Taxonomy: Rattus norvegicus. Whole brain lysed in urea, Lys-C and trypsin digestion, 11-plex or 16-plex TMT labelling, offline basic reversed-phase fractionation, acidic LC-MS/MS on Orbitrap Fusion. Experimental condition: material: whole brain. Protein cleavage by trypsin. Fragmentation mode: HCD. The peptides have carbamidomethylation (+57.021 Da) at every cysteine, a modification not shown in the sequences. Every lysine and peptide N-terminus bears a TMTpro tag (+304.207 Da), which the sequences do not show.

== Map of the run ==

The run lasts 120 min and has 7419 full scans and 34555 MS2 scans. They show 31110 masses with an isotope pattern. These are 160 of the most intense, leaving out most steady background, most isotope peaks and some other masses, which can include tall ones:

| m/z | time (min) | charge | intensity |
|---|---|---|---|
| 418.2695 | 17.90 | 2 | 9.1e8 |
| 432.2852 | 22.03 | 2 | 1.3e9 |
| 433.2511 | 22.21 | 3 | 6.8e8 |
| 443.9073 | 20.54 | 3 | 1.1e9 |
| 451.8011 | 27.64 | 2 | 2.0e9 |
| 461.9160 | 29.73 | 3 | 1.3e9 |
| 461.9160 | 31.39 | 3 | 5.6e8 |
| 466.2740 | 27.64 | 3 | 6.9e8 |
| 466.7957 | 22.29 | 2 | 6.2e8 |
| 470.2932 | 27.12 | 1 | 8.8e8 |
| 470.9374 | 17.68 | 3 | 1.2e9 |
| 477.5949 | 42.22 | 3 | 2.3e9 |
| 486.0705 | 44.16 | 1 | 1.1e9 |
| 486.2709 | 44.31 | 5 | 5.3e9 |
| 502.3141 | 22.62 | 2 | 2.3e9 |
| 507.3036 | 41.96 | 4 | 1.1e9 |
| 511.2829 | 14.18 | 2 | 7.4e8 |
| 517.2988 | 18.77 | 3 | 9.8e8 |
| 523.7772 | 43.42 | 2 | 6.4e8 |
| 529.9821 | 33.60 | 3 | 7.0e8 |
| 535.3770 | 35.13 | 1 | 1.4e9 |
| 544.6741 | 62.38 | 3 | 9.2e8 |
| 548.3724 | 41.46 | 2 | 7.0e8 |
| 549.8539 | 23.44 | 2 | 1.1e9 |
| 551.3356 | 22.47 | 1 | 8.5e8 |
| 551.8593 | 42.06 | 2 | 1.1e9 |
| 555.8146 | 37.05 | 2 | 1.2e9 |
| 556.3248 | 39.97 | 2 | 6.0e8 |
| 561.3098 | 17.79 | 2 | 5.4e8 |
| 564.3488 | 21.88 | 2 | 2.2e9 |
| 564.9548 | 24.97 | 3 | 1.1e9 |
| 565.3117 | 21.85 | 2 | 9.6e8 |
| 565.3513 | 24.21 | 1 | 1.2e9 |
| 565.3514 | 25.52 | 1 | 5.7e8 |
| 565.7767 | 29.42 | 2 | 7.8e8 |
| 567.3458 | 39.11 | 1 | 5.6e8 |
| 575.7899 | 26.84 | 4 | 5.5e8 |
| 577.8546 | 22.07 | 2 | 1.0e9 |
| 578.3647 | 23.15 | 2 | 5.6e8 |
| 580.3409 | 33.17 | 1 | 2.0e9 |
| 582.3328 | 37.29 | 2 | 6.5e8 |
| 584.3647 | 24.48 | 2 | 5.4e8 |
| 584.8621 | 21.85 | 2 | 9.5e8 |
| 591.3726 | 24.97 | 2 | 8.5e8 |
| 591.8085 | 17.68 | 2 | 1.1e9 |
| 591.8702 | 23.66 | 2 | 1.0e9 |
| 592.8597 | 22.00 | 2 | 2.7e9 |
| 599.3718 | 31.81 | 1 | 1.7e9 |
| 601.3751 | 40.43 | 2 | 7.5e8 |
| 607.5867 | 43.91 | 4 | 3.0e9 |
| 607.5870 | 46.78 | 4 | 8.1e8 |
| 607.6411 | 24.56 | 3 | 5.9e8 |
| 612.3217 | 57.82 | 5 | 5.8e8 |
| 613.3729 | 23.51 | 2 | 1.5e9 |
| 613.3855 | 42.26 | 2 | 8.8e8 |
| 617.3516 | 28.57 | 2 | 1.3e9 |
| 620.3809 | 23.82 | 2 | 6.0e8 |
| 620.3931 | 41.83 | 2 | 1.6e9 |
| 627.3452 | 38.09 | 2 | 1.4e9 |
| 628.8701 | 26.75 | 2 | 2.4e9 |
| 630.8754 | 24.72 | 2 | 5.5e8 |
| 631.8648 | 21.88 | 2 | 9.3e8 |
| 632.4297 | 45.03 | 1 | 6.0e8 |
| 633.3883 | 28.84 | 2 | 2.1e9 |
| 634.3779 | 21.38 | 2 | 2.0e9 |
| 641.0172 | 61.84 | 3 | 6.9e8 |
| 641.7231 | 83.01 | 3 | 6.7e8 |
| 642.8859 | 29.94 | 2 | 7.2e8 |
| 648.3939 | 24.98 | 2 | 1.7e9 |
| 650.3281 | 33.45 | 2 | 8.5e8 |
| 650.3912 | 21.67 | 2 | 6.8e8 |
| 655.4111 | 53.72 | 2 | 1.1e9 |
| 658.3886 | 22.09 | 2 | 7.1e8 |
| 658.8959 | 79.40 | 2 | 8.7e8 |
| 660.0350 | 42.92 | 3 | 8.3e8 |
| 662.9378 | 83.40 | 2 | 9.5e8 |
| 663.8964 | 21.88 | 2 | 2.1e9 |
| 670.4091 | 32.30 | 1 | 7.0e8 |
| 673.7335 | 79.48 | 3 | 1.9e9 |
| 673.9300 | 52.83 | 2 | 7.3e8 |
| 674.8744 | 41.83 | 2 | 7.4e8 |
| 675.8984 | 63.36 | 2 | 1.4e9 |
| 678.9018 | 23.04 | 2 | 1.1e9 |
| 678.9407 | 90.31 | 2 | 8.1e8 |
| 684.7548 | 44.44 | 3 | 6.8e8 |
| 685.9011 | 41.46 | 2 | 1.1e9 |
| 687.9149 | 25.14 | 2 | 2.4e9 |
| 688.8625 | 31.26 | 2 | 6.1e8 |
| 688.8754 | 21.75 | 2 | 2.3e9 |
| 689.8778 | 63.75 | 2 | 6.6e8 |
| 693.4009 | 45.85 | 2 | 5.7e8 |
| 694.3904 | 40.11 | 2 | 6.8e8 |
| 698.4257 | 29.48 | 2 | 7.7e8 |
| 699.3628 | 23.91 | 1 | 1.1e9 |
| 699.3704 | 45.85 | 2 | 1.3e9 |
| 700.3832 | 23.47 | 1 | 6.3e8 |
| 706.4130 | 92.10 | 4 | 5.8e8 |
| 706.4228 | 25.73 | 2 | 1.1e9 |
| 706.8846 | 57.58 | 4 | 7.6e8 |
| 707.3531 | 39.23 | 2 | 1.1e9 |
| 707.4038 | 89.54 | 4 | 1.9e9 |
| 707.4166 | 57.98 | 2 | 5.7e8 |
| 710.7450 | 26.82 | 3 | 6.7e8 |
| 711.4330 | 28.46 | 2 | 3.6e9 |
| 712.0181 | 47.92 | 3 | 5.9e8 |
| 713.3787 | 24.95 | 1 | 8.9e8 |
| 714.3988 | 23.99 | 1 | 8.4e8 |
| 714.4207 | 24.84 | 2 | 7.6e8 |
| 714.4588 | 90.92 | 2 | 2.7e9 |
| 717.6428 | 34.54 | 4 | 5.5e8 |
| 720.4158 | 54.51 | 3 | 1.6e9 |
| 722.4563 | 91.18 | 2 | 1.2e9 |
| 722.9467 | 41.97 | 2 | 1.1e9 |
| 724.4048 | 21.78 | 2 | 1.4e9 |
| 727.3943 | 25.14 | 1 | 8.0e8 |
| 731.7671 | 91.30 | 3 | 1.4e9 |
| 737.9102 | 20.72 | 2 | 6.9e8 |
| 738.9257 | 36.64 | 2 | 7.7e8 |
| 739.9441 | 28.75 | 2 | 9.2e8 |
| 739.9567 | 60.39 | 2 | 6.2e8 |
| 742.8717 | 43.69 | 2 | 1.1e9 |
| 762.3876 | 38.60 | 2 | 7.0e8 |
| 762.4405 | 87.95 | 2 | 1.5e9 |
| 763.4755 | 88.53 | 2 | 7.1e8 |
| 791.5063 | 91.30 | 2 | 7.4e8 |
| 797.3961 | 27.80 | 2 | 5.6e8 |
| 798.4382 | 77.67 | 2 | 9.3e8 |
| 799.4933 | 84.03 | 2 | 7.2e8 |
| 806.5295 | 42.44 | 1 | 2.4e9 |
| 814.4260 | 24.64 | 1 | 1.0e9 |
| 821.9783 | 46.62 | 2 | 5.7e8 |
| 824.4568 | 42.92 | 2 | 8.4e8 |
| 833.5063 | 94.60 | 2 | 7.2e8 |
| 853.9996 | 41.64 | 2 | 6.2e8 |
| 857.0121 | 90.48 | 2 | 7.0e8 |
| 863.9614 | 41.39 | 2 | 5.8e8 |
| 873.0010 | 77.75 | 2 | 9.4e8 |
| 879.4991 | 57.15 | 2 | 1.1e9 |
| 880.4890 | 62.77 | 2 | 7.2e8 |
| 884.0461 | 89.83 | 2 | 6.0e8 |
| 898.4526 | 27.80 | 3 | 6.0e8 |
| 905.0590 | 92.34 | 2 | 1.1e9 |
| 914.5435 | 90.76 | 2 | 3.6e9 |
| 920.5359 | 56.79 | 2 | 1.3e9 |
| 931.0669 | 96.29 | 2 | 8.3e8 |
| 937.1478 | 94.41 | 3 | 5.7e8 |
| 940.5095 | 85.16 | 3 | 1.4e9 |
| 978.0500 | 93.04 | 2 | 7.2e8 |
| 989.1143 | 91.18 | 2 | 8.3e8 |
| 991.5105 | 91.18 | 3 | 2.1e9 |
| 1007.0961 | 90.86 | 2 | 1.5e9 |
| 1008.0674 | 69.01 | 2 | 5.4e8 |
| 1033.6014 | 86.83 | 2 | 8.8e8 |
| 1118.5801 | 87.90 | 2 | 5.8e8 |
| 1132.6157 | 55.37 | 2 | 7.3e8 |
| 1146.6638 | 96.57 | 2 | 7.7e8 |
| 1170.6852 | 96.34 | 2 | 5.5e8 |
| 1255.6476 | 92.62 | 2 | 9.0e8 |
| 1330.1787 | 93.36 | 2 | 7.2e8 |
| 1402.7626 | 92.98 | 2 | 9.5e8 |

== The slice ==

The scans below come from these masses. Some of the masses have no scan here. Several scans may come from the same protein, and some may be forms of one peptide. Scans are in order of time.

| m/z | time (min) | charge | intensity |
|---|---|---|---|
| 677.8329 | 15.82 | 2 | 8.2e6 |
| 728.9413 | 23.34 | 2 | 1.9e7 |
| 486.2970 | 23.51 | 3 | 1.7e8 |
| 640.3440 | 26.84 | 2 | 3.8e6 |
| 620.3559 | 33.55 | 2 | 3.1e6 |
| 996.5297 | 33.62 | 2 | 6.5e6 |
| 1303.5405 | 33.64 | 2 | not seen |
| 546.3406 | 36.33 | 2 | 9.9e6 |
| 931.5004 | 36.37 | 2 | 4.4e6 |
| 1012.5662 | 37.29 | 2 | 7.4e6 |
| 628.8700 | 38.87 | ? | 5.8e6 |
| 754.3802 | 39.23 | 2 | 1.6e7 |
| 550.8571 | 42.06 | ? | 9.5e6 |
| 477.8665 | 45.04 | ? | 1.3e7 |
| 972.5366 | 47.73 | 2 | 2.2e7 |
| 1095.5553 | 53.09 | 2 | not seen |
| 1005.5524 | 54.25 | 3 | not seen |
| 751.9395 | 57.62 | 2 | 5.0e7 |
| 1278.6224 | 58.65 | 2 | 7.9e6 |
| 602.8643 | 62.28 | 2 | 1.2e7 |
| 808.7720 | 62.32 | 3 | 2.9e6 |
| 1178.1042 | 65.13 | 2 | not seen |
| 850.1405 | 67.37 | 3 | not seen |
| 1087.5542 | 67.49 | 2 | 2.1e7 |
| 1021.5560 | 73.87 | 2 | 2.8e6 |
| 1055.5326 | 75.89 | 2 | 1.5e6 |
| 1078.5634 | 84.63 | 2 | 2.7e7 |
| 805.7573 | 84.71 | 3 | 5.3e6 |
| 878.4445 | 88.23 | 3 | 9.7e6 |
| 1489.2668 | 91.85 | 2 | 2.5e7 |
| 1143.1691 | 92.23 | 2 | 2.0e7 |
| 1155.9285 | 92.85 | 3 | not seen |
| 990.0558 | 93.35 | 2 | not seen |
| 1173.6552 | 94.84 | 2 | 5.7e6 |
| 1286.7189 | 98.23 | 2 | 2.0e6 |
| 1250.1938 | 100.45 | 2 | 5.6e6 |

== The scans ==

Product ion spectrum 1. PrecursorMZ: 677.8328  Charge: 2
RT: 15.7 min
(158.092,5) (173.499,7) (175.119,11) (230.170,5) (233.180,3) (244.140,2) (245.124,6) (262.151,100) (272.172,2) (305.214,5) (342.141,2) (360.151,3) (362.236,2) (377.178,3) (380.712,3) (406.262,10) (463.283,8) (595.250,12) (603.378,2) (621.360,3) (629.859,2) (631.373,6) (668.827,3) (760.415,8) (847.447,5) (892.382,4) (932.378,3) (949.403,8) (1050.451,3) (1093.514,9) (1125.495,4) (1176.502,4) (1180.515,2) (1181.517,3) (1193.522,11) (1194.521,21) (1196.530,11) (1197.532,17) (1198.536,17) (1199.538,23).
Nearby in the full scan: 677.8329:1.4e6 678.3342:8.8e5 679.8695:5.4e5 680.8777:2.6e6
Match: TGPAESMDSR (very high)
From: Signal-induced proliferation-associated 1-like protein 1 (Sipa1l1, O35412)
Interpreted peaks: 158.092 is y1-NH3, 175.119 is y1, 244.140 is y2-H2O, 245.124 is y2-NH3, 262.151 is y2, 305.214 is intact tag, 360.151 is y3-NH3, 377.178 is y3, 406.262 is b1, 463.283 is b2, 595.250 is y5, 603.378 is a4, 631.373 is b4, 668.827 is precursor-H2O++, 760.415 is b5, 847.447 is b6, 892.382 is y8, 932.378 is y9-NH3, 949.403 is y9, 1093.514 is b8

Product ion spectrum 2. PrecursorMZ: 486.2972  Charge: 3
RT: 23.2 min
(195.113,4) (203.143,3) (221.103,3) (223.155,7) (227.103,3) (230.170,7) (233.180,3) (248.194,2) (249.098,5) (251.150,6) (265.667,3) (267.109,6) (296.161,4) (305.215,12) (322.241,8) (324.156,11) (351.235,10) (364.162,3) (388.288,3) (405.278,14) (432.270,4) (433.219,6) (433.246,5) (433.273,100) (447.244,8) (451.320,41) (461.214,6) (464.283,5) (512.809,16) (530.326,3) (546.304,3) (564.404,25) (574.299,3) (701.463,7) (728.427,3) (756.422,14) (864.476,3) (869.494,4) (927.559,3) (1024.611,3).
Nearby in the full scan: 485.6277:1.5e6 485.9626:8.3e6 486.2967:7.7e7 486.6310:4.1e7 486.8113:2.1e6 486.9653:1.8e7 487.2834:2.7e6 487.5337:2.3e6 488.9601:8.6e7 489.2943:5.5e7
Match: QPPEHLK (very high)
From: NADH dehydrogenase [ubiquinone] iron-sulfur protein 3, mitochondrial (Ndufs3, D3ZG43)
Interpreted peaks: 195.113 is internal PP, 223.155 is internal HL-CO, 227.103 is internal PE, 249.098 is internal EH-H2O, 251.150 is internal HL, 267.109 is internal EH, 305.215 is intact tag, 324.156 is internal PPE, 351.235 is y3++, 364.162 is internal PEH, 405.278 is a1, 433.273 is b1, 447.244 is b5++, 451.320 is y1, 461.214 is internal PPEH, 464.283 is y5++, 512.809 is y6++, 530.326 is b2, 564.404 is y2, 574.299 is internal PPEHL, 701.463 is y3, 728.427 is a4, 756.422 is b4, 927.559 is y5, 1024.611 is y6

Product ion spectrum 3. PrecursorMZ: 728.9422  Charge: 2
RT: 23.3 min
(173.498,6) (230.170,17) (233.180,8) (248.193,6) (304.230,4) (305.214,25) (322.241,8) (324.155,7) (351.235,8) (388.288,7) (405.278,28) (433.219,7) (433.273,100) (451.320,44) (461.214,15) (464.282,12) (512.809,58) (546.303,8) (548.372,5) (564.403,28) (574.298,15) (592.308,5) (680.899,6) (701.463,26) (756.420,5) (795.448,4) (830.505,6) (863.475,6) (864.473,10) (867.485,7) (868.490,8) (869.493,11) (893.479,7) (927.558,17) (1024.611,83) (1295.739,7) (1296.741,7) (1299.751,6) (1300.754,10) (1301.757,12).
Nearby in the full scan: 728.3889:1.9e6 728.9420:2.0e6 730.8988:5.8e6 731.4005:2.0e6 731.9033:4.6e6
Same neutral mass as scan 2, in a different charge state and at about the same time. The peaks in common include scan 2's b4, y1, y2, y3, y5, y5++, y6 and y6++.
Match: QPPEHLK (very high)
From: NADH dehydrogenase [ubiquinone] iron-sulfur protein 3, mitochondrial (Ndufs3, D3ZG43)
Interpreted peaks: 305.214 is intact tag, 324.155 is internal PPE, 405.278 is a1, 433.273 is b1, 451.320 is y1, 461.214 is internal PPEH, 464.282 is y5++, 512.809 is y6++, 564.403 is y2, 574.298 is internal PPEHL, 701.463 is y3, 756.420 is b4, 830.505 is y4, 893.479 is b5, 927.558 is y5, 1024.611 is y6

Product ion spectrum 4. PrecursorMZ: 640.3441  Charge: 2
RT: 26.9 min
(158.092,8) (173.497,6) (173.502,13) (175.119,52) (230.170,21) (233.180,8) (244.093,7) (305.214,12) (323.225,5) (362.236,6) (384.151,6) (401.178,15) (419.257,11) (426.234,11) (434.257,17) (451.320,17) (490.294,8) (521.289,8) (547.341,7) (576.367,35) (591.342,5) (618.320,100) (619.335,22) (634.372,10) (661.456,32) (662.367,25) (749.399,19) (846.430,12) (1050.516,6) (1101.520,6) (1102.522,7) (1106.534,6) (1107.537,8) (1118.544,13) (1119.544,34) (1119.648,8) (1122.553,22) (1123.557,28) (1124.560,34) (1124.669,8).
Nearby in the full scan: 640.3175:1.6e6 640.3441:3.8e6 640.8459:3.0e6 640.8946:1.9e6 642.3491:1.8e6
Match: EIDSLNER (very high)
From: WD repeat-containing protein 37 (Wdr37, A0ABK0LE87)
Interpreted peaks: 158.092 is y1-NH3, 175.119 is y1, 305.214 is intact tag, 401.178 is y3-NH3, 434.257 is b1, 547.341 is b2, 618.320 is y5, 634.372 is a3, 662.367 is b3, 749.399 is b4, 846.430 is y7

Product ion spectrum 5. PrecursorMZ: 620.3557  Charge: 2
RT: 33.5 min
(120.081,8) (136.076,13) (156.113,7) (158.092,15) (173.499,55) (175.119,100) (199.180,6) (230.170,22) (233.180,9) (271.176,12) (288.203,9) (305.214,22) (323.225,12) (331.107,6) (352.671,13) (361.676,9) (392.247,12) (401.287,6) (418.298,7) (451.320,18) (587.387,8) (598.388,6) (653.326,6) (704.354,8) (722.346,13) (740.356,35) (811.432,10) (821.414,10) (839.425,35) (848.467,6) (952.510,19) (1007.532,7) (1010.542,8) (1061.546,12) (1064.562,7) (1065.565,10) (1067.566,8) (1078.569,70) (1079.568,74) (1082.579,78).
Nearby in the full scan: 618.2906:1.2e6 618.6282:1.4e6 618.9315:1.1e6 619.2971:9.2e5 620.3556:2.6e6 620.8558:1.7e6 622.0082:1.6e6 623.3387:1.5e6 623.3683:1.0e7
Match: SCTSVILR (very high)
From: Kalirin (Kalrn, P97924)
Interpreted peaks: 158.092 is y1-NH3, 175.119 is y1, 271.176 is y2-NH3, 288.203 is y2, 305.214 is intact tag, 392.247 is b1, 401.287 is y3, 587.387 is y5, 653.326 is b3, 722.346 is b4-H2O, 740.356 is b4, 811.432 is a5, 821.414 is b5-H2O, 839.425 is b5, 848.467 is y7, 952.510 is b6

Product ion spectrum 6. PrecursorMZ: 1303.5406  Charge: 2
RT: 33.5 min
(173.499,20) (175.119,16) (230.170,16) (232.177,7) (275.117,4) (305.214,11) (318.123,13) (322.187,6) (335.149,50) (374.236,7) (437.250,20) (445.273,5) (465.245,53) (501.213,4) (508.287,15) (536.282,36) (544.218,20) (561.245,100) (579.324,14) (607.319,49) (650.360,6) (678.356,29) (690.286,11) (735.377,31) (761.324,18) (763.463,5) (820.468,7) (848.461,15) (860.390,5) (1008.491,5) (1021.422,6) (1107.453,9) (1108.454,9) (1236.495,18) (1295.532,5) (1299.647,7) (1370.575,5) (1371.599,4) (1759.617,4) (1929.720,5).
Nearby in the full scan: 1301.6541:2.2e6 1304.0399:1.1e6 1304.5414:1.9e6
Match: CAAAGICCSDESCVAEPECR (very high)
From: Vasopressin-neurophysin 2-copeptin (Avp, P01186)
Interpreted peaks: 175.119 is y1, 305.214 is intact tag, 318.123 is y2-NH3, 335.149 is y2, 437.250 is a1, 465.245 is b1, 508.287 is a2, 536.282 is b2, 544.218 is y4-NH3, 561.245 is y4, 579.324 is a3, 607.319 is b3, 650.360 is a4, 678.356 is b4, 690.286 is y5, 735.377 is b5, 761.324 is y6, 820.468 is a6, 848.461 is b6, 860.390 is y7, 1008.491 is b7, 1107.453 is y9, 1108.454 is y9 M+1, 1236.495 is y10, 1370.575 is b10

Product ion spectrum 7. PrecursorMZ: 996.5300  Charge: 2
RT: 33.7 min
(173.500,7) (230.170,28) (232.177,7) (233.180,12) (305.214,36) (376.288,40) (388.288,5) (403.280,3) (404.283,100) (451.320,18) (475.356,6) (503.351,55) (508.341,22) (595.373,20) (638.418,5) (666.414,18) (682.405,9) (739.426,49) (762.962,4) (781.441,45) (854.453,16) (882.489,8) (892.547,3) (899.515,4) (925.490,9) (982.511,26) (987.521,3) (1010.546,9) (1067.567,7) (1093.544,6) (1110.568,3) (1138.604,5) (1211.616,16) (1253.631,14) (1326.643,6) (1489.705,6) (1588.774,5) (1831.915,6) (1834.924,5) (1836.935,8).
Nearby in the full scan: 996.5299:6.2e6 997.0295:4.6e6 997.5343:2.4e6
Match: VVYDTQGADGSSGK (very high)
From: Ras-related protein Rab-27B (Rab27b, Q99P74)
Interpreted peaks: 305.214 is intact tag, 376.288 is a1, 404.283 is b1, 451.320 is y1, 475.356 is a2, 503.351 is b2, 508.341 is y2, 595.373 is y3, 638.418 is a3, 666.414 is b3, 682.405 is y4, 739.426 is y5, 781.441 is b4, 854.453 is y6, 882.489 is b5, 925.490 is y7, 982.511 is y8, 987.521 is precursor-H2O++, 1010.546 is b6, 1067.567 is b7, 1093.544 is y9-NH3, 1110.568 is y9, 1138.604 is b8, 1211.616 is y10, 1253.631 is b9, 1326.643 is y11, 1489.705 is y12, 1588.774 is y13

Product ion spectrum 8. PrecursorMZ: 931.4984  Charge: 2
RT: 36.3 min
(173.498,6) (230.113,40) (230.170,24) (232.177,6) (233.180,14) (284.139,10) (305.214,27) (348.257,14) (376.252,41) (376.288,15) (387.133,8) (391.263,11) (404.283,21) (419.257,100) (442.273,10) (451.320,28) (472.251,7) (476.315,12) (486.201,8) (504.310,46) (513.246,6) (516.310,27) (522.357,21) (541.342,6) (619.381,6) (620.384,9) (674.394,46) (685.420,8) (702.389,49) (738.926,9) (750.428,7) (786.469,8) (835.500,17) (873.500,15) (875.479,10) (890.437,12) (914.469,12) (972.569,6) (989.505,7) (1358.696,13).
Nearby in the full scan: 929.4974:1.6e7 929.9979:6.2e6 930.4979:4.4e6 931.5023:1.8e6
Match: AQPCEVSTYAK (very high)
From: Diacylglycerol kinase alpha (Dgka, P51556)
Interpreted peaks: 305.214 is intact tag, 348.257 is a1, 376.252 is b1, 387.133 is internal PCE, 451.320 is y1, 476.315 is a2, 486.201 is internal PCEV, 504.310 is b2, 522.357 is y2, 685.420 is y3, 786.469 is y4, 873.500 is y5, 890.437 is b5, 972.569 is y6, 989.505 is b6, 1358.696 is y9

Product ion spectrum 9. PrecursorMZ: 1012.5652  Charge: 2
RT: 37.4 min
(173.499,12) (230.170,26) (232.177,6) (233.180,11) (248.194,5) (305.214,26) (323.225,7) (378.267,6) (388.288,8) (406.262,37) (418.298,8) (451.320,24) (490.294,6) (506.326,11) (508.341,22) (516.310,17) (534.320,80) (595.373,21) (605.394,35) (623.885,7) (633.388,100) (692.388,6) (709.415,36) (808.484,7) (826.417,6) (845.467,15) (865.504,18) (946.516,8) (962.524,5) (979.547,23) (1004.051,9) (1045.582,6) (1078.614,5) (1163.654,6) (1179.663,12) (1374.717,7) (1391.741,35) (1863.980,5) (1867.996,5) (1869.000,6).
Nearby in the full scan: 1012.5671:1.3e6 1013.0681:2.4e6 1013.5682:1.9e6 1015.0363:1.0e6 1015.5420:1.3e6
Match: TQVPDTVNGVNSGK (very high)
From: Ras-related protein Rab-27B (Rab27b, Q99P74)
Interpreted peaks: 305.214 is intact tag, 378.267 is a1, 406.262 is b1, 451.320 is y1, 506.326 is a2, 508.341 is y2, 516.310 is b2-H2O, 534.320 is b2, 595.373 is y3, 605.394 is a3, 633.388 is b3, 692.388 is y4-NH3, 709.415 is y4, 808.484 is y5, 845.467 is b5, 865.504 is y6, 946.516 is b6, 962.524 is y7-NH3, 979.547 is y7, 1004.051 is precursor-NH3++, 1045.582 is b7, 1078.614 is y8, 1179.663 is y9, 1374.717 is y11-NH3, 1391.741 is y11

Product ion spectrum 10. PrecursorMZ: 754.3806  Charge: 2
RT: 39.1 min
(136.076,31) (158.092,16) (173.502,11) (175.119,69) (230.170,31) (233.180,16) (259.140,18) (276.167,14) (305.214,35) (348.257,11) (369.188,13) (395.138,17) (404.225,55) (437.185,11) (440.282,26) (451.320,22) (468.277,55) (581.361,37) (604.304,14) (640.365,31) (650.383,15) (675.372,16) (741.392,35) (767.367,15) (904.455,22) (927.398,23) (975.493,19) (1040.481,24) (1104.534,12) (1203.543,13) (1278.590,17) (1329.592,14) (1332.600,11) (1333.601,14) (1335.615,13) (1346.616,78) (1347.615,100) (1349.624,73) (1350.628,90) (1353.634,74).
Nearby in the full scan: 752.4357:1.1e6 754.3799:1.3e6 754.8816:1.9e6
Match: YICYAEQTR (very high)
From: 5'-nucleotidase domain containing 3 (Nt5dc3, D3ZAI6)
Interpreted peaks: 136.076 is immonium Y, 158.092 is y1-NH3, 175.119 is y1, 259.140 is y2-NH3, 276.167 is y2, 305.214 is intact tag, 395.138 is internal CYA, 404.225 is y3, 437.185 is internal ICY, 440.282 is a1, 468.277 is b1, 581.361 is b2, 604.304 is y5, 741.392 is b3, 767.367 is y6, 904.455 is b4, 927.398 is y7, 975.493 is b5, 1040.481 is y8, 1104.534 is b6

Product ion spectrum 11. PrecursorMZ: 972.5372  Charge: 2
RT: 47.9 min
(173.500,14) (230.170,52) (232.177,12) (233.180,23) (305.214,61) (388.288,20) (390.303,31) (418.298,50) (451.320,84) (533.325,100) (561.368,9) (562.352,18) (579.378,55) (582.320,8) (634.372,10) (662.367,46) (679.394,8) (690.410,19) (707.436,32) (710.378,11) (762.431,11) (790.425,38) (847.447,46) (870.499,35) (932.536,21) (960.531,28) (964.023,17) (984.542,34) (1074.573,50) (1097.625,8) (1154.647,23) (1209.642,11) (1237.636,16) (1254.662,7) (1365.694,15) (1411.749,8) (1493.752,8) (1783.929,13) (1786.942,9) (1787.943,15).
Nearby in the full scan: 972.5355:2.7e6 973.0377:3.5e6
Match: LDEQGLNYQQK (very high)
From: Signal-induced proliferation-associated 1-like protein 1 (Sipa1l1, O35412)
Interpreted peaks: 305.214 is intact tag, 390.303 is a1, 418.298 is b1, 451.320 is y1, 533.325 is b2, 561.368 is y2-H2O, 562.352 is y2-NH3, 579.378 is y2, 634.372 is a3, 662.367 is b3, 690.410 is y3-NH3, 707.436 is y3, 762.431 is a4, 790.425 is b4, 847.447 is b5, 870.499 is y4, 932.536 is a6, 960.531 is b6, 964.023 is precursor-NH3++, 984.542 is y5, 1074.573 is b7, 1097.625 is y6, 1154.647 is y7, 1209.642 is a8, 1237.636 is b8, 1365.694 is b9, 1411.749 is y9, 1493.752 is b10

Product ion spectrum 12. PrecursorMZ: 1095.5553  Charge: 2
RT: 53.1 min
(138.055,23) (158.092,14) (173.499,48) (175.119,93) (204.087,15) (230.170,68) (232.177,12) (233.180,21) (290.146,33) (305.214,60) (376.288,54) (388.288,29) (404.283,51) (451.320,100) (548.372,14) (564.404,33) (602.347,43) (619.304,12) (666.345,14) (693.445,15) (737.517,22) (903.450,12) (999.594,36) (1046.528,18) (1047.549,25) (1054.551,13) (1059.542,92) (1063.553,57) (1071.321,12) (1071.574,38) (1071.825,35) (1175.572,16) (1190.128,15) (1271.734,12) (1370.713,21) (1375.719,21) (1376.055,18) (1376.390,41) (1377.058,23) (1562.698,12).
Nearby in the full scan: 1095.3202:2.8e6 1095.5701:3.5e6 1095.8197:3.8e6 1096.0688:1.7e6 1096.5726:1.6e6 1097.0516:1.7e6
Match: VM(ox)DVTEDEEEEIK (high)
From: Misshapen-like kinase 1 (Mink1, F1LP90)
Interpreted peaks: 305.214 is intact tag, 376.288 is a1, 404.283 is b1, 451.320 is y1, 564.404 is y2, 602.347 is b3-CH4SO, 666.345 is b3, 693.445 is y3, 1046.528 is b7-CH4SO, 1063.553 is y6-NH3, 1175.572 is b8-CH4SO, 1562.698 is b11-CH4SO

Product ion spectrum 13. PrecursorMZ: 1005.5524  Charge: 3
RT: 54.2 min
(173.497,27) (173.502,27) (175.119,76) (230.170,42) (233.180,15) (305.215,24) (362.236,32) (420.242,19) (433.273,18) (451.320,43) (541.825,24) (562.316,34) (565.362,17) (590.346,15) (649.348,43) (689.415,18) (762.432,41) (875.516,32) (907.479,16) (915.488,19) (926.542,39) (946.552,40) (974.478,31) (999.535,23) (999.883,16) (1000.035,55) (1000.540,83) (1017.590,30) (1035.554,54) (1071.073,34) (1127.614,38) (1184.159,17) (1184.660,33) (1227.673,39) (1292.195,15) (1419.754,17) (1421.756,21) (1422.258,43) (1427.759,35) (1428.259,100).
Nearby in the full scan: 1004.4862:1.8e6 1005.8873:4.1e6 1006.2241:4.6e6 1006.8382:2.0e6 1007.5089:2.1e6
Match: GAESILAAPAPQQHQERPGAVAIGSVR (high)
From: Ataxin 2-like (Atxn2l, A0A0G2JYE0)
Interpreted peaks: 175.119 is y1, 305.215 is intact tag, 362.236 is b1, 433.273 is b2, 541.825 is y11++, 562.316 is b3, 649.348 is b4, 762.432 is b5, 875.516 is b6, 915.488 is y17++, 926.542 is y10, 946.552 is b7, 999.535 is y19++, 999.883 is precursor-NH3+++, 1017.590 is b8

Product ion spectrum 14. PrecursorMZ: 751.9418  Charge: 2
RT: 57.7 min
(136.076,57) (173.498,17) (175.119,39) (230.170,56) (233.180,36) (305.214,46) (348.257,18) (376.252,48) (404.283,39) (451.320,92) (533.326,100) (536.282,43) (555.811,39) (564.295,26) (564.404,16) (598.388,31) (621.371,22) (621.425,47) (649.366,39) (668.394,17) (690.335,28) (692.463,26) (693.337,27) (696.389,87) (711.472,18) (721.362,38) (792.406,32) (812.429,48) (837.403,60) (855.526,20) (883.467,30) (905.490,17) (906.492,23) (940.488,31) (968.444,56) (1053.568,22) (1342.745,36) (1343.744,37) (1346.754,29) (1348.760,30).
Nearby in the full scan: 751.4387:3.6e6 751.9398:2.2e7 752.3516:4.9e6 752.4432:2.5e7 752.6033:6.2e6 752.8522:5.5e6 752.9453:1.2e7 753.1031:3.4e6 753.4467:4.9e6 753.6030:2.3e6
Match: GSDEVLFK (very high)
From: Rap guanine nucleotide exchange factor 4 (Rapgef4, Q9Z1C7)
Interpreted peaks: 305.214 is intact tag, 451.320 is y1, 564.295 is b3, 598.388 is y2, 693.337 is b4, 711.472 is y3, 792.406 is b5, 905.490 is b6
Probable second peptide in the scan: ACLYAGIK (2+), giving 536.282 is b2, 564.404 is y2, 621.425 is y3, 649.366 is b3, 692.463 is y4, 812.429 is b4, 855.526 is y5, 883.467 is b5, 940.488 is b6, 1053.568 is b7

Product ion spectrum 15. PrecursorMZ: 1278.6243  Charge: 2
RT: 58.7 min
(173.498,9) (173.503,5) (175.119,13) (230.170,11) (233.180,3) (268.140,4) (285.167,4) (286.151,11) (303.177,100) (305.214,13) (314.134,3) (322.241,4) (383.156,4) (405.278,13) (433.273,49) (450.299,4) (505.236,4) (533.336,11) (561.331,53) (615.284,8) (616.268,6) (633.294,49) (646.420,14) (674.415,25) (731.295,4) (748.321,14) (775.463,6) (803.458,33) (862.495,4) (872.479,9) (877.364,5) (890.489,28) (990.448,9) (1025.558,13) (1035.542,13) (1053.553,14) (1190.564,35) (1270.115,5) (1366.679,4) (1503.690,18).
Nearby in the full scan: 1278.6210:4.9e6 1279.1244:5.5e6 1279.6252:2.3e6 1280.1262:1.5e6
Match: QQIESYPTDSILEDQSDQR (very high)
From: SWI/SNF-related matrix-associated actin-dependent regulator of chromatin subfamily B member 1 (Smarcb1, A0ABK0KYM1)
Interpreted peaks: 175.119 is y1, 285.167 is y2-H2O, 286.151 is y2-NH3, 303.177 is y2, 305.214 is intact tag, 314.134 is internal PTD, 405.278 is a1, 433.273 is b1, 505.236 is y4, 533.336 is a2, 561.331 is b2, 615.284 is y5-H2O, 616.268 is y5-NH3, 633.294 is y5, 646.420 is a3, 674.415 is b3, 731.295 is y6-NH3, 748.321 is y6, 775.463 is a4, 803.458 is b4, 862.495 is a5, 872.479 is b5-H2O, 877.364 is y7, 890.489 is b5, 990.448 is y8, 1025.558 is a6, 1035.542 is b6-H2O, 1053.553 is b6, 1190.564 is y10, 1270.115 is precursor-NH3++, 1366.679 is b9, 1503.690 is y13

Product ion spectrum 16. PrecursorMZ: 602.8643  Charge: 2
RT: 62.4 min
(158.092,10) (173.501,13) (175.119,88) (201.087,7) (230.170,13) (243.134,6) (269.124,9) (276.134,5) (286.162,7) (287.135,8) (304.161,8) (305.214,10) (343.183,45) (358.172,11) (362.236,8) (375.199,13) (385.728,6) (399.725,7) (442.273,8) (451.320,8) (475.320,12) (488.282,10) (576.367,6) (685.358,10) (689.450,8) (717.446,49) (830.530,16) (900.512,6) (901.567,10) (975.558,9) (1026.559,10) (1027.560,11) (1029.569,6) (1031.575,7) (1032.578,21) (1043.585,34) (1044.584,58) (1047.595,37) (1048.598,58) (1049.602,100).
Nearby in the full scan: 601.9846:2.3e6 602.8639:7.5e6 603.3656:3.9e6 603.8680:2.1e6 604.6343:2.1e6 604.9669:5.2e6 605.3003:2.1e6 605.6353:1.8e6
Match: GLEILAER (very high)
From: Negative regulator of ubiquitin-like proteins 1 (Nub1, A0ABK0LZ87)
Interpreted peaks: 158.092 is y1-NH3, 175.119 is y1, 287.135 is y2-NH3, 304.161 is y2, 305.214 is intact tag, 358.172 is y3-NH3, 362.236 is b1, 375.199 is y3, 475.320 is b2, 488.282 is y4, 576.367 is a3, 689.450 is a4, 717.446 is b4, 830.530 is b5, 901.567 is b6

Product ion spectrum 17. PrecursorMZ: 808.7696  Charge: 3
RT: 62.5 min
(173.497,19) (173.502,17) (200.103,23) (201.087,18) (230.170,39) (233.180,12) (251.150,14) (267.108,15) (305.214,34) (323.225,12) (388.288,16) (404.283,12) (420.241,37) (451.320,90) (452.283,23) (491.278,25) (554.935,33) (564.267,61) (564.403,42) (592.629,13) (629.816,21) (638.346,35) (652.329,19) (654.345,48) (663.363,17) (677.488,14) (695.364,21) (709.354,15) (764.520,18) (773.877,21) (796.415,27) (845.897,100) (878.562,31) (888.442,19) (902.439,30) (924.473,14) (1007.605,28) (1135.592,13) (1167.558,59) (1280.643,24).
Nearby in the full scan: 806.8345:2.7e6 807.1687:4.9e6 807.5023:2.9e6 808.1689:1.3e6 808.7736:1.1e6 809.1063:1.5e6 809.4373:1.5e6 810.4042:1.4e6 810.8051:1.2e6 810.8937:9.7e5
Match: DAFGTQQDLHENSLLK (very high)
From: Family with sequence similarity 13, member C (Fam13c, A0ABK0LGU6)
Interpreted peaks: 251.150 is internal LH, 267.108 is internal HE, 305.214 is intact tag, 420.241 is b1, 451.320 is y1, 491.278 is b2, 564.403 is y2, 638.346 is b3, 677.488 is y3, 695.364 is b4, 709.354 is b10++, 764.520 is y4, 773.877 is b11++, 796.415 is b5, 878.562 is y5, 924.473 is b6, 1007.605 is y6, 1167.558 is b8, 1280.643 is b9

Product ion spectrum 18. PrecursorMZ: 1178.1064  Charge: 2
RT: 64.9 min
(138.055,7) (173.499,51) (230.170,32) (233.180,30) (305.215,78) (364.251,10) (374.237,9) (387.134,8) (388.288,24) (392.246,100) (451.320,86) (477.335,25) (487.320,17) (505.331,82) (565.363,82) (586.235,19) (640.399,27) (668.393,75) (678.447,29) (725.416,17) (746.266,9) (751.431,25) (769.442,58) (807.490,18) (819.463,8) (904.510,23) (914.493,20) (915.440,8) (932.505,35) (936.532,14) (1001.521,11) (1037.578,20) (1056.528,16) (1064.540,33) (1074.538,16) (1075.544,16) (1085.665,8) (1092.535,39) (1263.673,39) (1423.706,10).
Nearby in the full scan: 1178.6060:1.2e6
Match: SLYTYCPETEEINK (very high)
From: Calmodulin-regulated spectrin-associated protein 2 (Camsap2, D4AEC2)
Interpreted peaks: 305.215 is intact tag, 364.251 is a1, 387.134 is internal CPE, 392.246 is b1, 451.320 is y1, 477.335 is a2, 487.320 is b2-H2O, 505.331 is b2, 565.363 is y2, 586.235 is internal PETEE, 640.399 is a3, 668.393 is b3, 678.447 is y3, 751.431 is b4-H2O, 769.442 is b4, 807.490 is y4, 904.510 is a5, 914.493 is b5-H2O, 932.505 is b5, 936.532 is y5, 1037.578 is y6, 1064.540 is a6, 1092.535 is b6, 1263.673 is y8, 1423.706 is y9

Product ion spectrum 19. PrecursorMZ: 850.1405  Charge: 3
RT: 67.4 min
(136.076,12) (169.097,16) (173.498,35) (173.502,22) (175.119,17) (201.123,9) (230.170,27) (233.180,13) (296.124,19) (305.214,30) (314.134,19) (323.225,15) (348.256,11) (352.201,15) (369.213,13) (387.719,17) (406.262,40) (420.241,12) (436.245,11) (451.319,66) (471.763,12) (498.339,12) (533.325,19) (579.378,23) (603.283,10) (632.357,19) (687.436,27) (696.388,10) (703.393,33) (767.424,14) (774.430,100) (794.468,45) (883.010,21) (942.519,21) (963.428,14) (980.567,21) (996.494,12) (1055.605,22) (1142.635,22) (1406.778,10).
Match: TPEAAPALSPDTLSVSQQK (very high)
From: Transport and golgi organization 6 homolog (Has3, A0A0G2JYH9)
Interpreted peaks: 169.097 is internal AP, 201.123 is internal LS, 296.124 is internal PDT-H2O, 305.214 is intact tag, 314.134 is internal PDT, 369.213 is internal PALS, 406.262 is b1, 451.319 is y1, 579.378 is y2, 632.357 is b3, 703.393 is b4, 774.430 is b5, 794.468 is y4, 942.519 is b7, 980.567 is y6, 1055.605 is b8, 1142.635 is b9, 1406.778 is y10

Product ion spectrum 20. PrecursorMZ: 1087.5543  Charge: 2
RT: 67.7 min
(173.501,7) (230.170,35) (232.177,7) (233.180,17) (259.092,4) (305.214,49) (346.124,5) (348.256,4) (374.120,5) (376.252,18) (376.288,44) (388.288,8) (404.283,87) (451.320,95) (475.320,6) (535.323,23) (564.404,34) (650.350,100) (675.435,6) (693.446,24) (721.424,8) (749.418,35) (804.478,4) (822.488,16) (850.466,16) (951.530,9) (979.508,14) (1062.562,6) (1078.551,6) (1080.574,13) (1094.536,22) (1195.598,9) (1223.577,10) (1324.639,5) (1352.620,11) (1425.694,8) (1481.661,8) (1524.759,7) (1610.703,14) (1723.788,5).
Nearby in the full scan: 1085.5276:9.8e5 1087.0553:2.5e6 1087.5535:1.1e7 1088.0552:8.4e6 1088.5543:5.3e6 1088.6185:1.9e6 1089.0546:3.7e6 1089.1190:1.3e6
Compared with scan 12, this peptide measures about 16.00 Da lighter. Shared peaks include scan 12's b1, y1, y2 and y3. Shifted by that mass: scan 12's b3 to 650.350.
Match: VMDVTEDEEEEIK (very high)
From: Misshapen-like kinase 1 (Mink1, F1LP90)
Interpreted peaks: 259.092 is internal EE, 305.214 is intact tag, 346.124 is internal TED, 374.120 is internal EDE, 376.288 is a1, 404.283 is b1, 451.320 is y1, 535.323 is b2, 564.404 is y2, 650.350 is b3, 675.435 is y3-H2O, 693.446 is y3, 721.424 is a4, 749.418 is b4, 804.478 is y4-H2O, 822.488 is y4, 850.466 is b5, 951.530 is y5, 979.508 is b6, 1062.562 is y6-H2O, 1078.551 is precursor-H2O++, 1080.574 is y6, 1094.536 is b7, 1195.598 is y7, 1223.577 is b8, 1324.639 is y8, 1352.620 is b9, 1425.694 is y9, 1481.661 is b10, 1524.759 is y10, 1610.703 is b11, 1723.788 is b12

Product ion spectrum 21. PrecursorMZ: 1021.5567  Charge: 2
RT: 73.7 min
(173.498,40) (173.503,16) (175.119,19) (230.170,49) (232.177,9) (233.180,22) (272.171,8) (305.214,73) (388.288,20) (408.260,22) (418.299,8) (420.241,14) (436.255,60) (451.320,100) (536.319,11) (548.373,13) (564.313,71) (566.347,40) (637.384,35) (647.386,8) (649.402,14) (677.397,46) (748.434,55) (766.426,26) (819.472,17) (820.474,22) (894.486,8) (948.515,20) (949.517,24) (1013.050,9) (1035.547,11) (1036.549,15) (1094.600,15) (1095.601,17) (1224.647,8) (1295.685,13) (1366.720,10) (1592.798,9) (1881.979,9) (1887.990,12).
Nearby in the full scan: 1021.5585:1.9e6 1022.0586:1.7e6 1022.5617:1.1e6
Match: MQLAAESLQEADK (very high)
From: Conserved oligomeric Golgi complex subunit 7 (Cog7, Q3T1G7)
Interpreted peaks: 305.214 is intact tag, 408.260 is a1, 436.255 is b1, 451.320 is y1, 536.319 is a2, 564.313 is b2, 566.347 is y2, 637.384 is y3, 649.402 is a3, 677.397 is b3, 748.434 is b4, 766.426 is y4, 819.472 is b5, 894.486 is y5, 948.515 is b6, 949.517 is b6 M+1, 1013.050 is precursor-NH3++, 1035.547 is b7, 1094.600 is y7, 1095.601 is y7 M+1

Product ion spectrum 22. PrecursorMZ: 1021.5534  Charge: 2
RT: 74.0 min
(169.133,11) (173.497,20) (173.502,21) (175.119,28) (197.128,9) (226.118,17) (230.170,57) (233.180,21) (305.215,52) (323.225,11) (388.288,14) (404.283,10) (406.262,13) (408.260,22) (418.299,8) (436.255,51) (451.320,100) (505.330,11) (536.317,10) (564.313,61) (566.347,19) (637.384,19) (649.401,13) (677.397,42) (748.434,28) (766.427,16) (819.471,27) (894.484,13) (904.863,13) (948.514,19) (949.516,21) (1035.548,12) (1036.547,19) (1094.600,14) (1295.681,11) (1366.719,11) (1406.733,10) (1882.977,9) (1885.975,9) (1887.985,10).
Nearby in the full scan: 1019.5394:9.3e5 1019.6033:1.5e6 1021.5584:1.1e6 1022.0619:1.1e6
Same precursor as scan 21 and at about the same time. Recurring here: that scan's b6, b7, y1, y2, y3, y4, y5 and y7.
Match: MQLAAESLQEADK (very high)
From: Conserved oligomeric Golgi complex subunit 7 (Cog7, Q3T1G7)
Interpreted peaks: 305.215 is intact tag, 408.260 is a1, 436.255 is b1, 451.320 is y1, 536.317 is a2, 564.313 is b2, 566.347 is y2, 637.384 is y3, 649.401 is a3, 677.397 is b3, 748.434 is b4, 766.427 is y4, 819.471 is b5, 894.484 is y5, 948.514 is b6, 949.516 is b6 M+1, 1035.548 is b7, 1094.600 is y7

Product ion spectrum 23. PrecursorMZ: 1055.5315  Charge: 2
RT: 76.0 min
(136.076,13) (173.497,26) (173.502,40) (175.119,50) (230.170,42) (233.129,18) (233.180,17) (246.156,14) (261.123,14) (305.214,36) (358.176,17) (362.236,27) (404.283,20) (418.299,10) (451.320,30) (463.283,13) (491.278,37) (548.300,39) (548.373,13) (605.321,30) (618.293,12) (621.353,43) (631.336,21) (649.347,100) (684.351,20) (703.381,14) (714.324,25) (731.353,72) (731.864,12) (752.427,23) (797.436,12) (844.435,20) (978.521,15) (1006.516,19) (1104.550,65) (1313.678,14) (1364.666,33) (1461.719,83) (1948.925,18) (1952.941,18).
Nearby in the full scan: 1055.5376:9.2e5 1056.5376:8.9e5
Match: GEGTPPYPYLPGICER (very high)
From: Anaphase-promoting complex subunit 1 (Anapc1, A6HQ36)
Interpreted peaks: 136.076 is immonium Y, 175.119 is y1, 233.129 is internal PY-CO, 261.123 is internal PY, 305.214 is intact tag, 358.176 is internal PPY, 362.236 is b1, 463.283 is a2, 491.278 is b2, 548.300 is b3, 618.293 is internal PPYPY, 621.353 is a4, 631.336 is b4-H2O, 649.347 is b4, 714.324 is y6-NH3, 731.353 is y6, 844.435 is y7, 978.521 is a7, 1006.516 is b7, 1104.550 is y9, 1364.666 is y11, 1461.719 is y12

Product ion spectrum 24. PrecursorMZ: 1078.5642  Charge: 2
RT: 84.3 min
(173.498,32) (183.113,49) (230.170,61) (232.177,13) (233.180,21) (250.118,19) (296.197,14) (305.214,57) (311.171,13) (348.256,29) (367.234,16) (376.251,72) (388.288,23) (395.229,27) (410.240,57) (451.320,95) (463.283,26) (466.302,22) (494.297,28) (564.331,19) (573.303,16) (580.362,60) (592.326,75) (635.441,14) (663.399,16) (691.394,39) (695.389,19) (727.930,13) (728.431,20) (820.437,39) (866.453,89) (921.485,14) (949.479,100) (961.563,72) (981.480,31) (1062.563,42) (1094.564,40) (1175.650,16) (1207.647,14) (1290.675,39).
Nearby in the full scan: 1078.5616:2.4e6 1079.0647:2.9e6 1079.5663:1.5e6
Match: ASEVEEILDGNDEK (very high)
From: SWI/SNF-related matrix-associated actin-dependent regulator of chromatin subfamily B member 1 (Smarcb1, A0ABK0KYM1)
Interpreted peaks: 305.214 is intact tag, 348.256 is a1, 376.251 is b1, 451.320 is y1, 463.283 is b2, 564.331 is a3, 580.362 is y2, 592.326 is b3, 663.399 is a4, 691.394 is b4, 695.389 is y3, 820.437 is b5, 866.453 is y5, 921.485 is a6, 949.479 is b6, 981.480 is y6, 1062.563 is b7, 1094.564 is y7, 1175.650 is b8, 1207.647 is y8, 1290.675 is b9

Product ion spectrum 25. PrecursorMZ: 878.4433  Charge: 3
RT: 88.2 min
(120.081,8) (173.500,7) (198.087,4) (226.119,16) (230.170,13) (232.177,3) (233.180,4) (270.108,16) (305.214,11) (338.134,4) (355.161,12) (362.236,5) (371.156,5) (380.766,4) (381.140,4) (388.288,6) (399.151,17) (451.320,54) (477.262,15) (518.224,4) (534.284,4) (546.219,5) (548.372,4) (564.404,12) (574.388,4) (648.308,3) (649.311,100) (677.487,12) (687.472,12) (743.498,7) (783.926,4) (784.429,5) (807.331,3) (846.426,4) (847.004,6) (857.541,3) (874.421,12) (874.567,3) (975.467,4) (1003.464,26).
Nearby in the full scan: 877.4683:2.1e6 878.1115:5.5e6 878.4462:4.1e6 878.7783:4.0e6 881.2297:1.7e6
Match: GDGDPQEPGDEFFNM(ox)LIK (very high)
From: G-protein-signaling modulator 1 (Gpsm1, Q9R080)
Interpreted peaks: 120.081 is immonium F, 226.119 is internal PQ, 270.108 is internal GDP, 305.214 is intact tag, 355.161 is internal PQE, 362.236 is b1, 399.151 is internal EPGD, 451.320 is y1, 477.262 is b2, 534.284 is b3, 546.219 is internal PGDEF, 564.404 is y2, 649.311 is b4, 677.487 is y3, 846.426 is a6, 874.421 is b6, 874.567 is y5-CH4SO, 975.467 is a7, 1003.464 is b7

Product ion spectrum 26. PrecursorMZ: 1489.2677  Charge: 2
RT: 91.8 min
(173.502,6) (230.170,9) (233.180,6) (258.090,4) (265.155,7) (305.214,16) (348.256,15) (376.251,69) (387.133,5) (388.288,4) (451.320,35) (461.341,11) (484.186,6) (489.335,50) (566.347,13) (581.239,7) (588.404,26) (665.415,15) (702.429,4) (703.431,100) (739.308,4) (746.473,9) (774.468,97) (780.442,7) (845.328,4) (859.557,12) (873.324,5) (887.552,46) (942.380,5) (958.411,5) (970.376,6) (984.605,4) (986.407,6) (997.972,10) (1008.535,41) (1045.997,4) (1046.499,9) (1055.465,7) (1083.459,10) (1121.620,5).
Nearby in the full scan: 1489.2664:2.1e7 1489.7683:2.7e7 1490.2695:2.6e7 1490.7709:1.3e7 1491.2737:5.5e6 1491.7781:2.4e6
Match: AIVDALPPPCESACALPMDVDK (very high)
From: inorganic diphosphatase (Ppa1, Q499R7)
Interpreted peaks: 258.090 is internal PC, 305.214 is intact tag, 348.256 is a1, 376.251 is b1, 387.133 is internal PCE, 451.320 is y1, 461.341 is a2, 484.186 is internal PPCE, 489.335 is b2, 566.347 is y2, 581.239 is internal PPPCE, 588.404 is b3, 665.415 is y3, 703.431 is b4, 746.473 is a5, 774.468 is b5, 780.442 is y4, 859.557 is a6, 887.552 is b6, 984.605 is b7, 1008.535 is y6, 1045.997 is y16++, 1046.499 is y16++ M+1, 1121.620 is y7

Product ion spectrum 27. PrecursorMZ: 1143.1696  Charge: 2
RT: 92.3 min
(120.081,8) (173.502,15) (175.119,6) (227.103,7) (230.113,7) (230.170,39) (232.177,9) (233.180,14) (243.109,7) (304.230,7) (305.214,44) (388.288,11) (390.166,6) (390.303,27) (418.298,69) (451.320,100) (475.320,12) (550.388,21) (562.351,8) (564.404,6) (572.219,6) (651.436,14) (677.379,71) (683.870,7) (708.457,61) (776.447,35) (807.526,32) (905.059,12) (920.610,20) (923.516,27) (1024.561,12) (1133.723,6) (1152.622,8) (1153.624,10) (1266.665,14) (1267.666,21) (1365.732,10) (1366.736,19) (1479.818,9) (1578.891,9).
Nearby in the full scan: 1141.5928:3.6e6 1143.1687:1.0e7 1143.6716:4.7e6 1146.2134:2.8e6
Match: LGSDVFTQNVIVGTVK (very high)
From: Calcium-independent phospholipase A2-gamma (Pnpla8, D3ZRC4)
Interpreted peaks: 120.081 is immonium F, 230.113 is internal TQ, 243.109 is internal QN, 305.214 is intact tag, 390.303 is a1, 418.298 is b1, 451.320 is y1, 475.320 is b2, 550.388 is y2, 562.351 is b3, 651.436 is y3, 677.379 is b4, 708.457 is y4, 776.447 is b5, 807.526 is y5, 920.610 is y6, 923.516 is b6, 1024.561 is b7, 1133.723 is y8, 1152.622 is b8, 1153.624 is b8 M+1, 1266.665 is b9, 1267.666 is b9 M+1, 1365.732 is b10

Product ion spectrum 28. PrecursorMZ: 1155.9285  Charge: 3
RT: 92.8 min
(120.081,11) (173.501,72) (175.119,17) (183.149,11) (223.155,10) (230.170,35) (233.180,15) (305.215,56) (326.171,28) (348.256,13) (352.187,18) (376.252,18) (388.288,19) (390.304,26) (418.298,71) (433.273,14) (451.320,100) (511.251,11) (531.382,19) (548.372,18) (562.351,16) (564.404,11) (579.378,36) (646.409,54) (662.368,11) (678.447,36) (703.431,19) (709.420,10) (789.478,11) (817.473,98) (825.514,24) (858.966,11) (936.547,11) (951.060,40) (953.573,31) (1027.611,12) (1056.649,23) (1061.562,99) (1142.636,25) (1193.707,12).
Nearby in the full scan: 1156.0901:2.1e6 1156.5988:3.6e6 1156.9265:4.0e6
Match: LLDGNPLDGQAEVFGSDDDHIQFVQK (high)
From: Influenza virus NS1A binding protein (Predicted), isoform CRA_b (Ivns1abp, A6ICS0)
Interpreted peaks: 120.081 is immonium F, 305.215 is intact tag, 326.171 is internal PLD, 390.304 is a1, 418.298 is b1, 451.320 is y1, 511.251 is internal PLDGQ, 531.382 is b2, 562.351 is y2-NH3, 579.378 is y2, 646.409 is b3, 678.447 is y3, 703.431 is b4, 789.478 is a5, 817.473 is b5, 825.514 is y4, 936.547 is y5-NH3, 953.573 is y5, 1027.611 is b7, 1142.636 is b8

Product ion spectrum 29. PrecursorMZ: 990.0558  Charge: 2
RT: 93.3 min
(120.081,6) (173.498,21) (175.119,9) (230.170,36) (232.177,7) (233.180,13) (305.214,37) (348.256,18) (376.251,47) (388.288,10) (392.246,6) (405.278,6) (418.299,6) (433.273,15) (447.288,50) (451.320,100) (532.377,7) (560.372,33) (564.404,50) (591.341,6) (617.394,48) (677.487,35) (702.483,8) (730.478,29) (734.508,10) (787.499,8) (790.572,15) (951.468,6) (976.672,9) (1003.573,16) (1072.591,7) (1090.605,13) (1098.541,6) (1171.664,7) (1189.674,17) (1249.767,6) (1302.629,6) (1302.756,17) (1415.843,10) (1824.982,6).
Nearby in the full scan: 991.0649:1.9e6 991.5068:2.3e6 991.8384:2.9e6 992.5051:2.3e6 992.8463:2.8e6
Match: QGTSGESFFGLLK (very high)
From: Signal-induced proliferation-associated 1-like protein 1 (Sipa1l1, O35412)
Interpreted peaks: 120.081 is immonium F, 305.214 is intact tag, 405.278 is a1, 433.273 is b1, 451.320 is y1, 564.404 is y2, 591.341 is b3, 677.487 is y3, 734.508 is y4, 951.468 is b7, 1098.541 is b8, 1302.629 is b10

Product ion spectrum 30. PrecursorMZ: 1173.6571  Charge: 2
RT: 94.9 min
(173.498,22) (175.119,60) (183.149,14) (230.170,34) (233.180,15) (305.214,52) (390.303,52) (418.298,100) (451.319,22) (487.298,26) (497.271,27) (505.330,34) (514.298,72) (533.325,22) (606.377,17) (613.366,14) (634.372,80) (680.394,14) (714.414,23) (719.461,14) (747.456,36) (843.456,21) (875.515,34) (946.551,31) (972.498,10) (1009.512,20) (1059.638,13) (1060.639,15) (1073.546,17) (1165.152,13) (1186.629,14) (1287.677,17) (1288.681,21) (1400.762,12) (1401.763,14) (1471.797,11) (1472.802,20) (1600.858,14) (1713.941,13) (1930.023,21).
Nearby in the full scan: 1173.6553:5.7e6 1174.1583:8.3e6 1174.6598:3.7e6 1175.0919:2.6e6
Match: LSEIQALTLTEETVPLER (very high)
From: Protein arginine methyltransferase NDUFAF7, mitochondrial (Ndufaf7, Q5XI79)
Interpreted peaks: 175.119 is y1, 305.214 is intact tag, 390.303 is a1, 418.298 is b1, 497.271 is y4-NH3, 505.330 is b2, 514.298 is y4, 606.377 is a3, 613.366 is y5, 634.372 is b3, 714.414 is y6, 719.461 is a4, 747.456 is b4, 843.456 is y7, 875.515 is b5, 946.551 is b6, 972.498 is y8, 1059.638 is b7, 1060.639 is b7 M+1, 1073.546 is y9, 1165.152 is precursor-NH3++, 1186.629 is y10, 1287.677 is y11, 1288.681 is y11 M+1, 1400.762 is y12, 1401.763 is y12 M+1, 1471.797 is y13

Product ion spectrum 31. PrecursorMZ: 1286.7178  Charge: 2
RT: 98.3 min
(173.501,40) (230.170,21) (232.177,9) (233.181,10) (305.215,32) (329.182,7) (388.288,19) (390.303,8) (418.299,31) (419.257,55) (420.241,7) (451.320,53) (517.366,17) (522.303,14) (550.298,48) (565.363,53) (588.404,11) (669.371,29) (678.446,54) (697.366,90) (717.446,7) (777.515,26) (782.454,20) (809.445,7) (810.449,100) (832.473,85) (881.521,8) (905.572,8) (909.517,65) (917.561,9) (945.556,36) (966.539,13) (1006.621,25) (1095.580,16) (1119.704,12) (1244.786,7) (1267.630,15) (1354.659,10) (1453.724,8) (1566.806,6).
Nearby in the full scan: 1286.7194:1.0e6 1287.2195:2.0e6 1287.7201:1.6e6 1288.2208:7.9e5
Match: NMFLVGEGDSVITQVLNK (very high)
From: PC4 and SFRS1-interacting protein (Psip1, Q812D1)
Interpreted peaks: 305.215 is intact tag, 329.182 is internal TQV, 419.257 is b1, 451.320 is y1, 522.303 is a2, 550.298 is b2, 565.363 is y2, 669.371 is a3, 678.446 is y3, 697.366 is b3, 777.515 is y4, 782.454 is a4, 810.449 is b4, 881.521 is a5, 905.572 is y5, 909.517 is b5, 966.539 is b6, 1006.621 is y6, 1095.580 is b7, 1119.704 is y7, 1267.630 is b9, 1354.659 is b10, 1453.724 is b11, 1566.806 is b12

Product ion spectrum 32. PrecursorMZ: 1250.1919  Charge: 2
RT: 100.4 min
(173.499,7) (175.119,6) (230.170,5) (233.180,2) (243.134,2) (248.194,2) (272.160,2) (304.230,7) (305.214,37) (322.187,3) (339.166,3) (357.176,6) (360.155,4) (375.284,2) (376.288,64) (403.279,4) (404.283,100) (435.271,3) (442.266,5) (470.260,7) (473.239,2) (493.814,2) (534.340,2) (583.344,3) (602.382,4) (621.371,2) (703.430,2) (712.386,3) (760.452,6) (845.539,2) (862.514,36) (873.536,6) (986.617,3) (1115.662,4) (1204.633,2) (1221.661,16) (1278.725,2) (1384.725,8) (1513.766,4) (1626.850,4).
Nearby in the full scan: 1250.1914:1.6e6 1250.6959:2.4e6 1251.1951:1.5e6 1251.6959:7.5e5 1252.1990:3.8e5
Match: VPTTGIIEYPFDLQSVIFR (very high)
From: Guanine nucleotide-binding protein G(q) subunit alpha (Gnaq, P82471)
Interpreted peaks: 175.119 is y1, 243.134 is internal IE, 272.160 is internal TGI, 305.214 is intact tag, 322.187 is y2, 357.176 is internal DLQ, 360.155 is internal PFD, 376.288 is a1, 404.283 is b1, 435.271 is y3, 470.260 is internal PTTGI, 473.239 is internal PFDL, 534.340 is y4, 583.344 is internal PTTGII, 602.382 is b3, 621.371 is y5, 703.430 is b4, 760.452 is b5, 845.539 is a6, 862.514 is y7, 873.536 is b6, 986.617 is b7, 1115.662 is b8, 1204.633 is y10-NH3, 1221.661 is y10, 1278.725 is b9, 1384.725 is y11, 1513.766 is y12, 1626.850 is y13

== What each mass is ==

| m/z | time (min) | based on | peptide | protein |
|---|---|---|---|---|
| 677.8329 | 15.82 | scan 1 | TGPAESMDSR | Sipa1l1 |
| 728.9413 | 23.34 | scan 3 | QPPEHLK | Ndufs3 |
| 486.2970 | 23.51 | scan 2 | QPPEHLK | Ndufs3 |
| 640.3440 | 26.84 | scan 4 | EIDSLNER | Wdr37 |
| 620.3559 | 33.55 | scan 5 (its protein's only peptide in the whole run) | SCTSVILR | Kalrn (rests on one peptide) |
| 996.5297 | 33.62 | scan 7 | VVYDTQGADGSSGK | Rab27b |
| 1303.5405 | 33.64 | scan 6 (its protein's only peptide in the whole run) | CAAAGICCSDESCVAEPECR | Avp (rests on one peptide) |
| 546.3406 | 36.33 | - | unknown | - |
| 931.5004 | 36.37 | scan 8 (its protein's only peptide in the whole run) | AQPCEVSTYAK | Dgka (rests on one peptide) |
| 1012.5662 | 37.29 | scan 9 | TQVPDTVNGVNSGK | Rab27b |
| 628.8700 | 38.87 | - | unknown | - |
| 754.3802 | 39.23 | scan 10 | YICYAEQTR | Nt5dc3 |
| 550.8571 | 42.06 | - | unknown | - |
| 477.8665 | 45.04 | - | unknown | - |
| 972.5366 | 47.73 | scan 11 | LDEQGLNYQQK | Sipa1l1 |
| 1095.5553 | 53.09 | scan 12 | VM(ox)DVTEDEEEEIK | Mink1 |
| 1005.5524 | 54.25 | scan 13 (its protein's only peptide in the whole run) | GAESILAAPAPQQHQERPGAVAIGSVR | Atxn2l (rests on one peptide) |
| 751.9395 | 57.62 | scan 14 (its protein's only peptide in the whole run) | GSDEVLFK | Rapgef4 (rests on one peptide) |
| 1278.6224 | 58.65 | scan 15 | QQIESYPTDSILEDQSDQR | Smarcb1 |
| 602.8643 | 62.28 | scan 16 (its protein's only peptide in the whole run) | GLEILAER | Nub1 (rests on one peptide) |
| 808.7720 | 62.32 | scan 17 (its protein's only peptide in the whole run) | DAFGTQQDLHENSLLK | Fam13c (rests on one peptide) |
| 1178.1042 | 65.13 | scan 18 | SLYTYCPETEEINK | Camsap2 |
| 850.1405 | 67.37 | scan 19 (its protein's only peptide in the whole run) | TPEAAPALSPDTLSVSQQK | Has3 (rests on one peptide) |
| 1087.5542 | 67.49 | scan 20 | VMDVTEDEEEEIK | Mink1 |
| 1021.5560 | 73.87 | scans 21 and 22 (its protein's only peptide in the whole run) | MQLAAESLQEADK | Cog7 (rests on one peptide) |
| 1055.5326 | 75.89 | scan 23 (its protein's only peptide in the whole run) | GEGTPPYPYLPGICER | Anapc1 (rests on one peptide) |
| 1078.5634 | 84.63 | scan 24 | ASEVEEILDGNDEK | Smarcb1 |
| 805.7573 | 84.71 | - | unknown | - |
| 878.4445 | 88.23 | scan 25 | GDGDPQEPGDEFFNM(ox)LIK | Gpsm1 |
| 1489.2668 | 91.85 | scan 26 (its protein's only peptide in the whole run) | AIVDALPPPCESACALPMDVDK | Ppa1 (rests on one peptide) |
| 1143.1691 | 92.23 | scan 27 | LGSDVFTQNVIVGTVK | Pnpla8 |
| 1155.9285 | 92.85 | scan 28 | LLDGNPLDGQAEVFGSDDDHIQFVQK | Ivns1abp |
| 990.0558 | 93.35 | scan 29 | QGTSGESFFGLLK | Sipa1l1 |
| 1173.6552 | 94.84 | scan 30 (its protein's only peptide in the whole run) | LSEIQALTLTEETVPLER | Ndufaf7 (rests on one peptide) |
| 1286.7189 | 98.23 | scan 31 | NMFLVGEGDSVITQVLNK | Psip1 |
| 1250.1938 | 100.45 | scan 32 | VPTTGIIEYPFDLQSVIFR | Gnaq |

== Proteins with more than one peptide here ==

- Scans 1, 11 and 29: 3 peptides of Signal-induced proliferation-associated 1-like protein 1 (Sipa1l1, O35412). These scans cover residues 143-152, 215-227 and 602-612 of its 1822 residues.
- Scans 7 and 9: 2 peptides of Ras-related protein Rab-27B (Rab27b, Q99P74). These scans cover residues 51-64 and 192-205 of its 218 residues.
- Scans 15 and 24: 2 peptides of SWI/SNF-related matrix-associated actin-dependent regulator of chromatin subfamily B member 1 (Smarcb1, A0ABK0KYM1). These scans cover residues 116-129 and 266-284 of its 408 residues.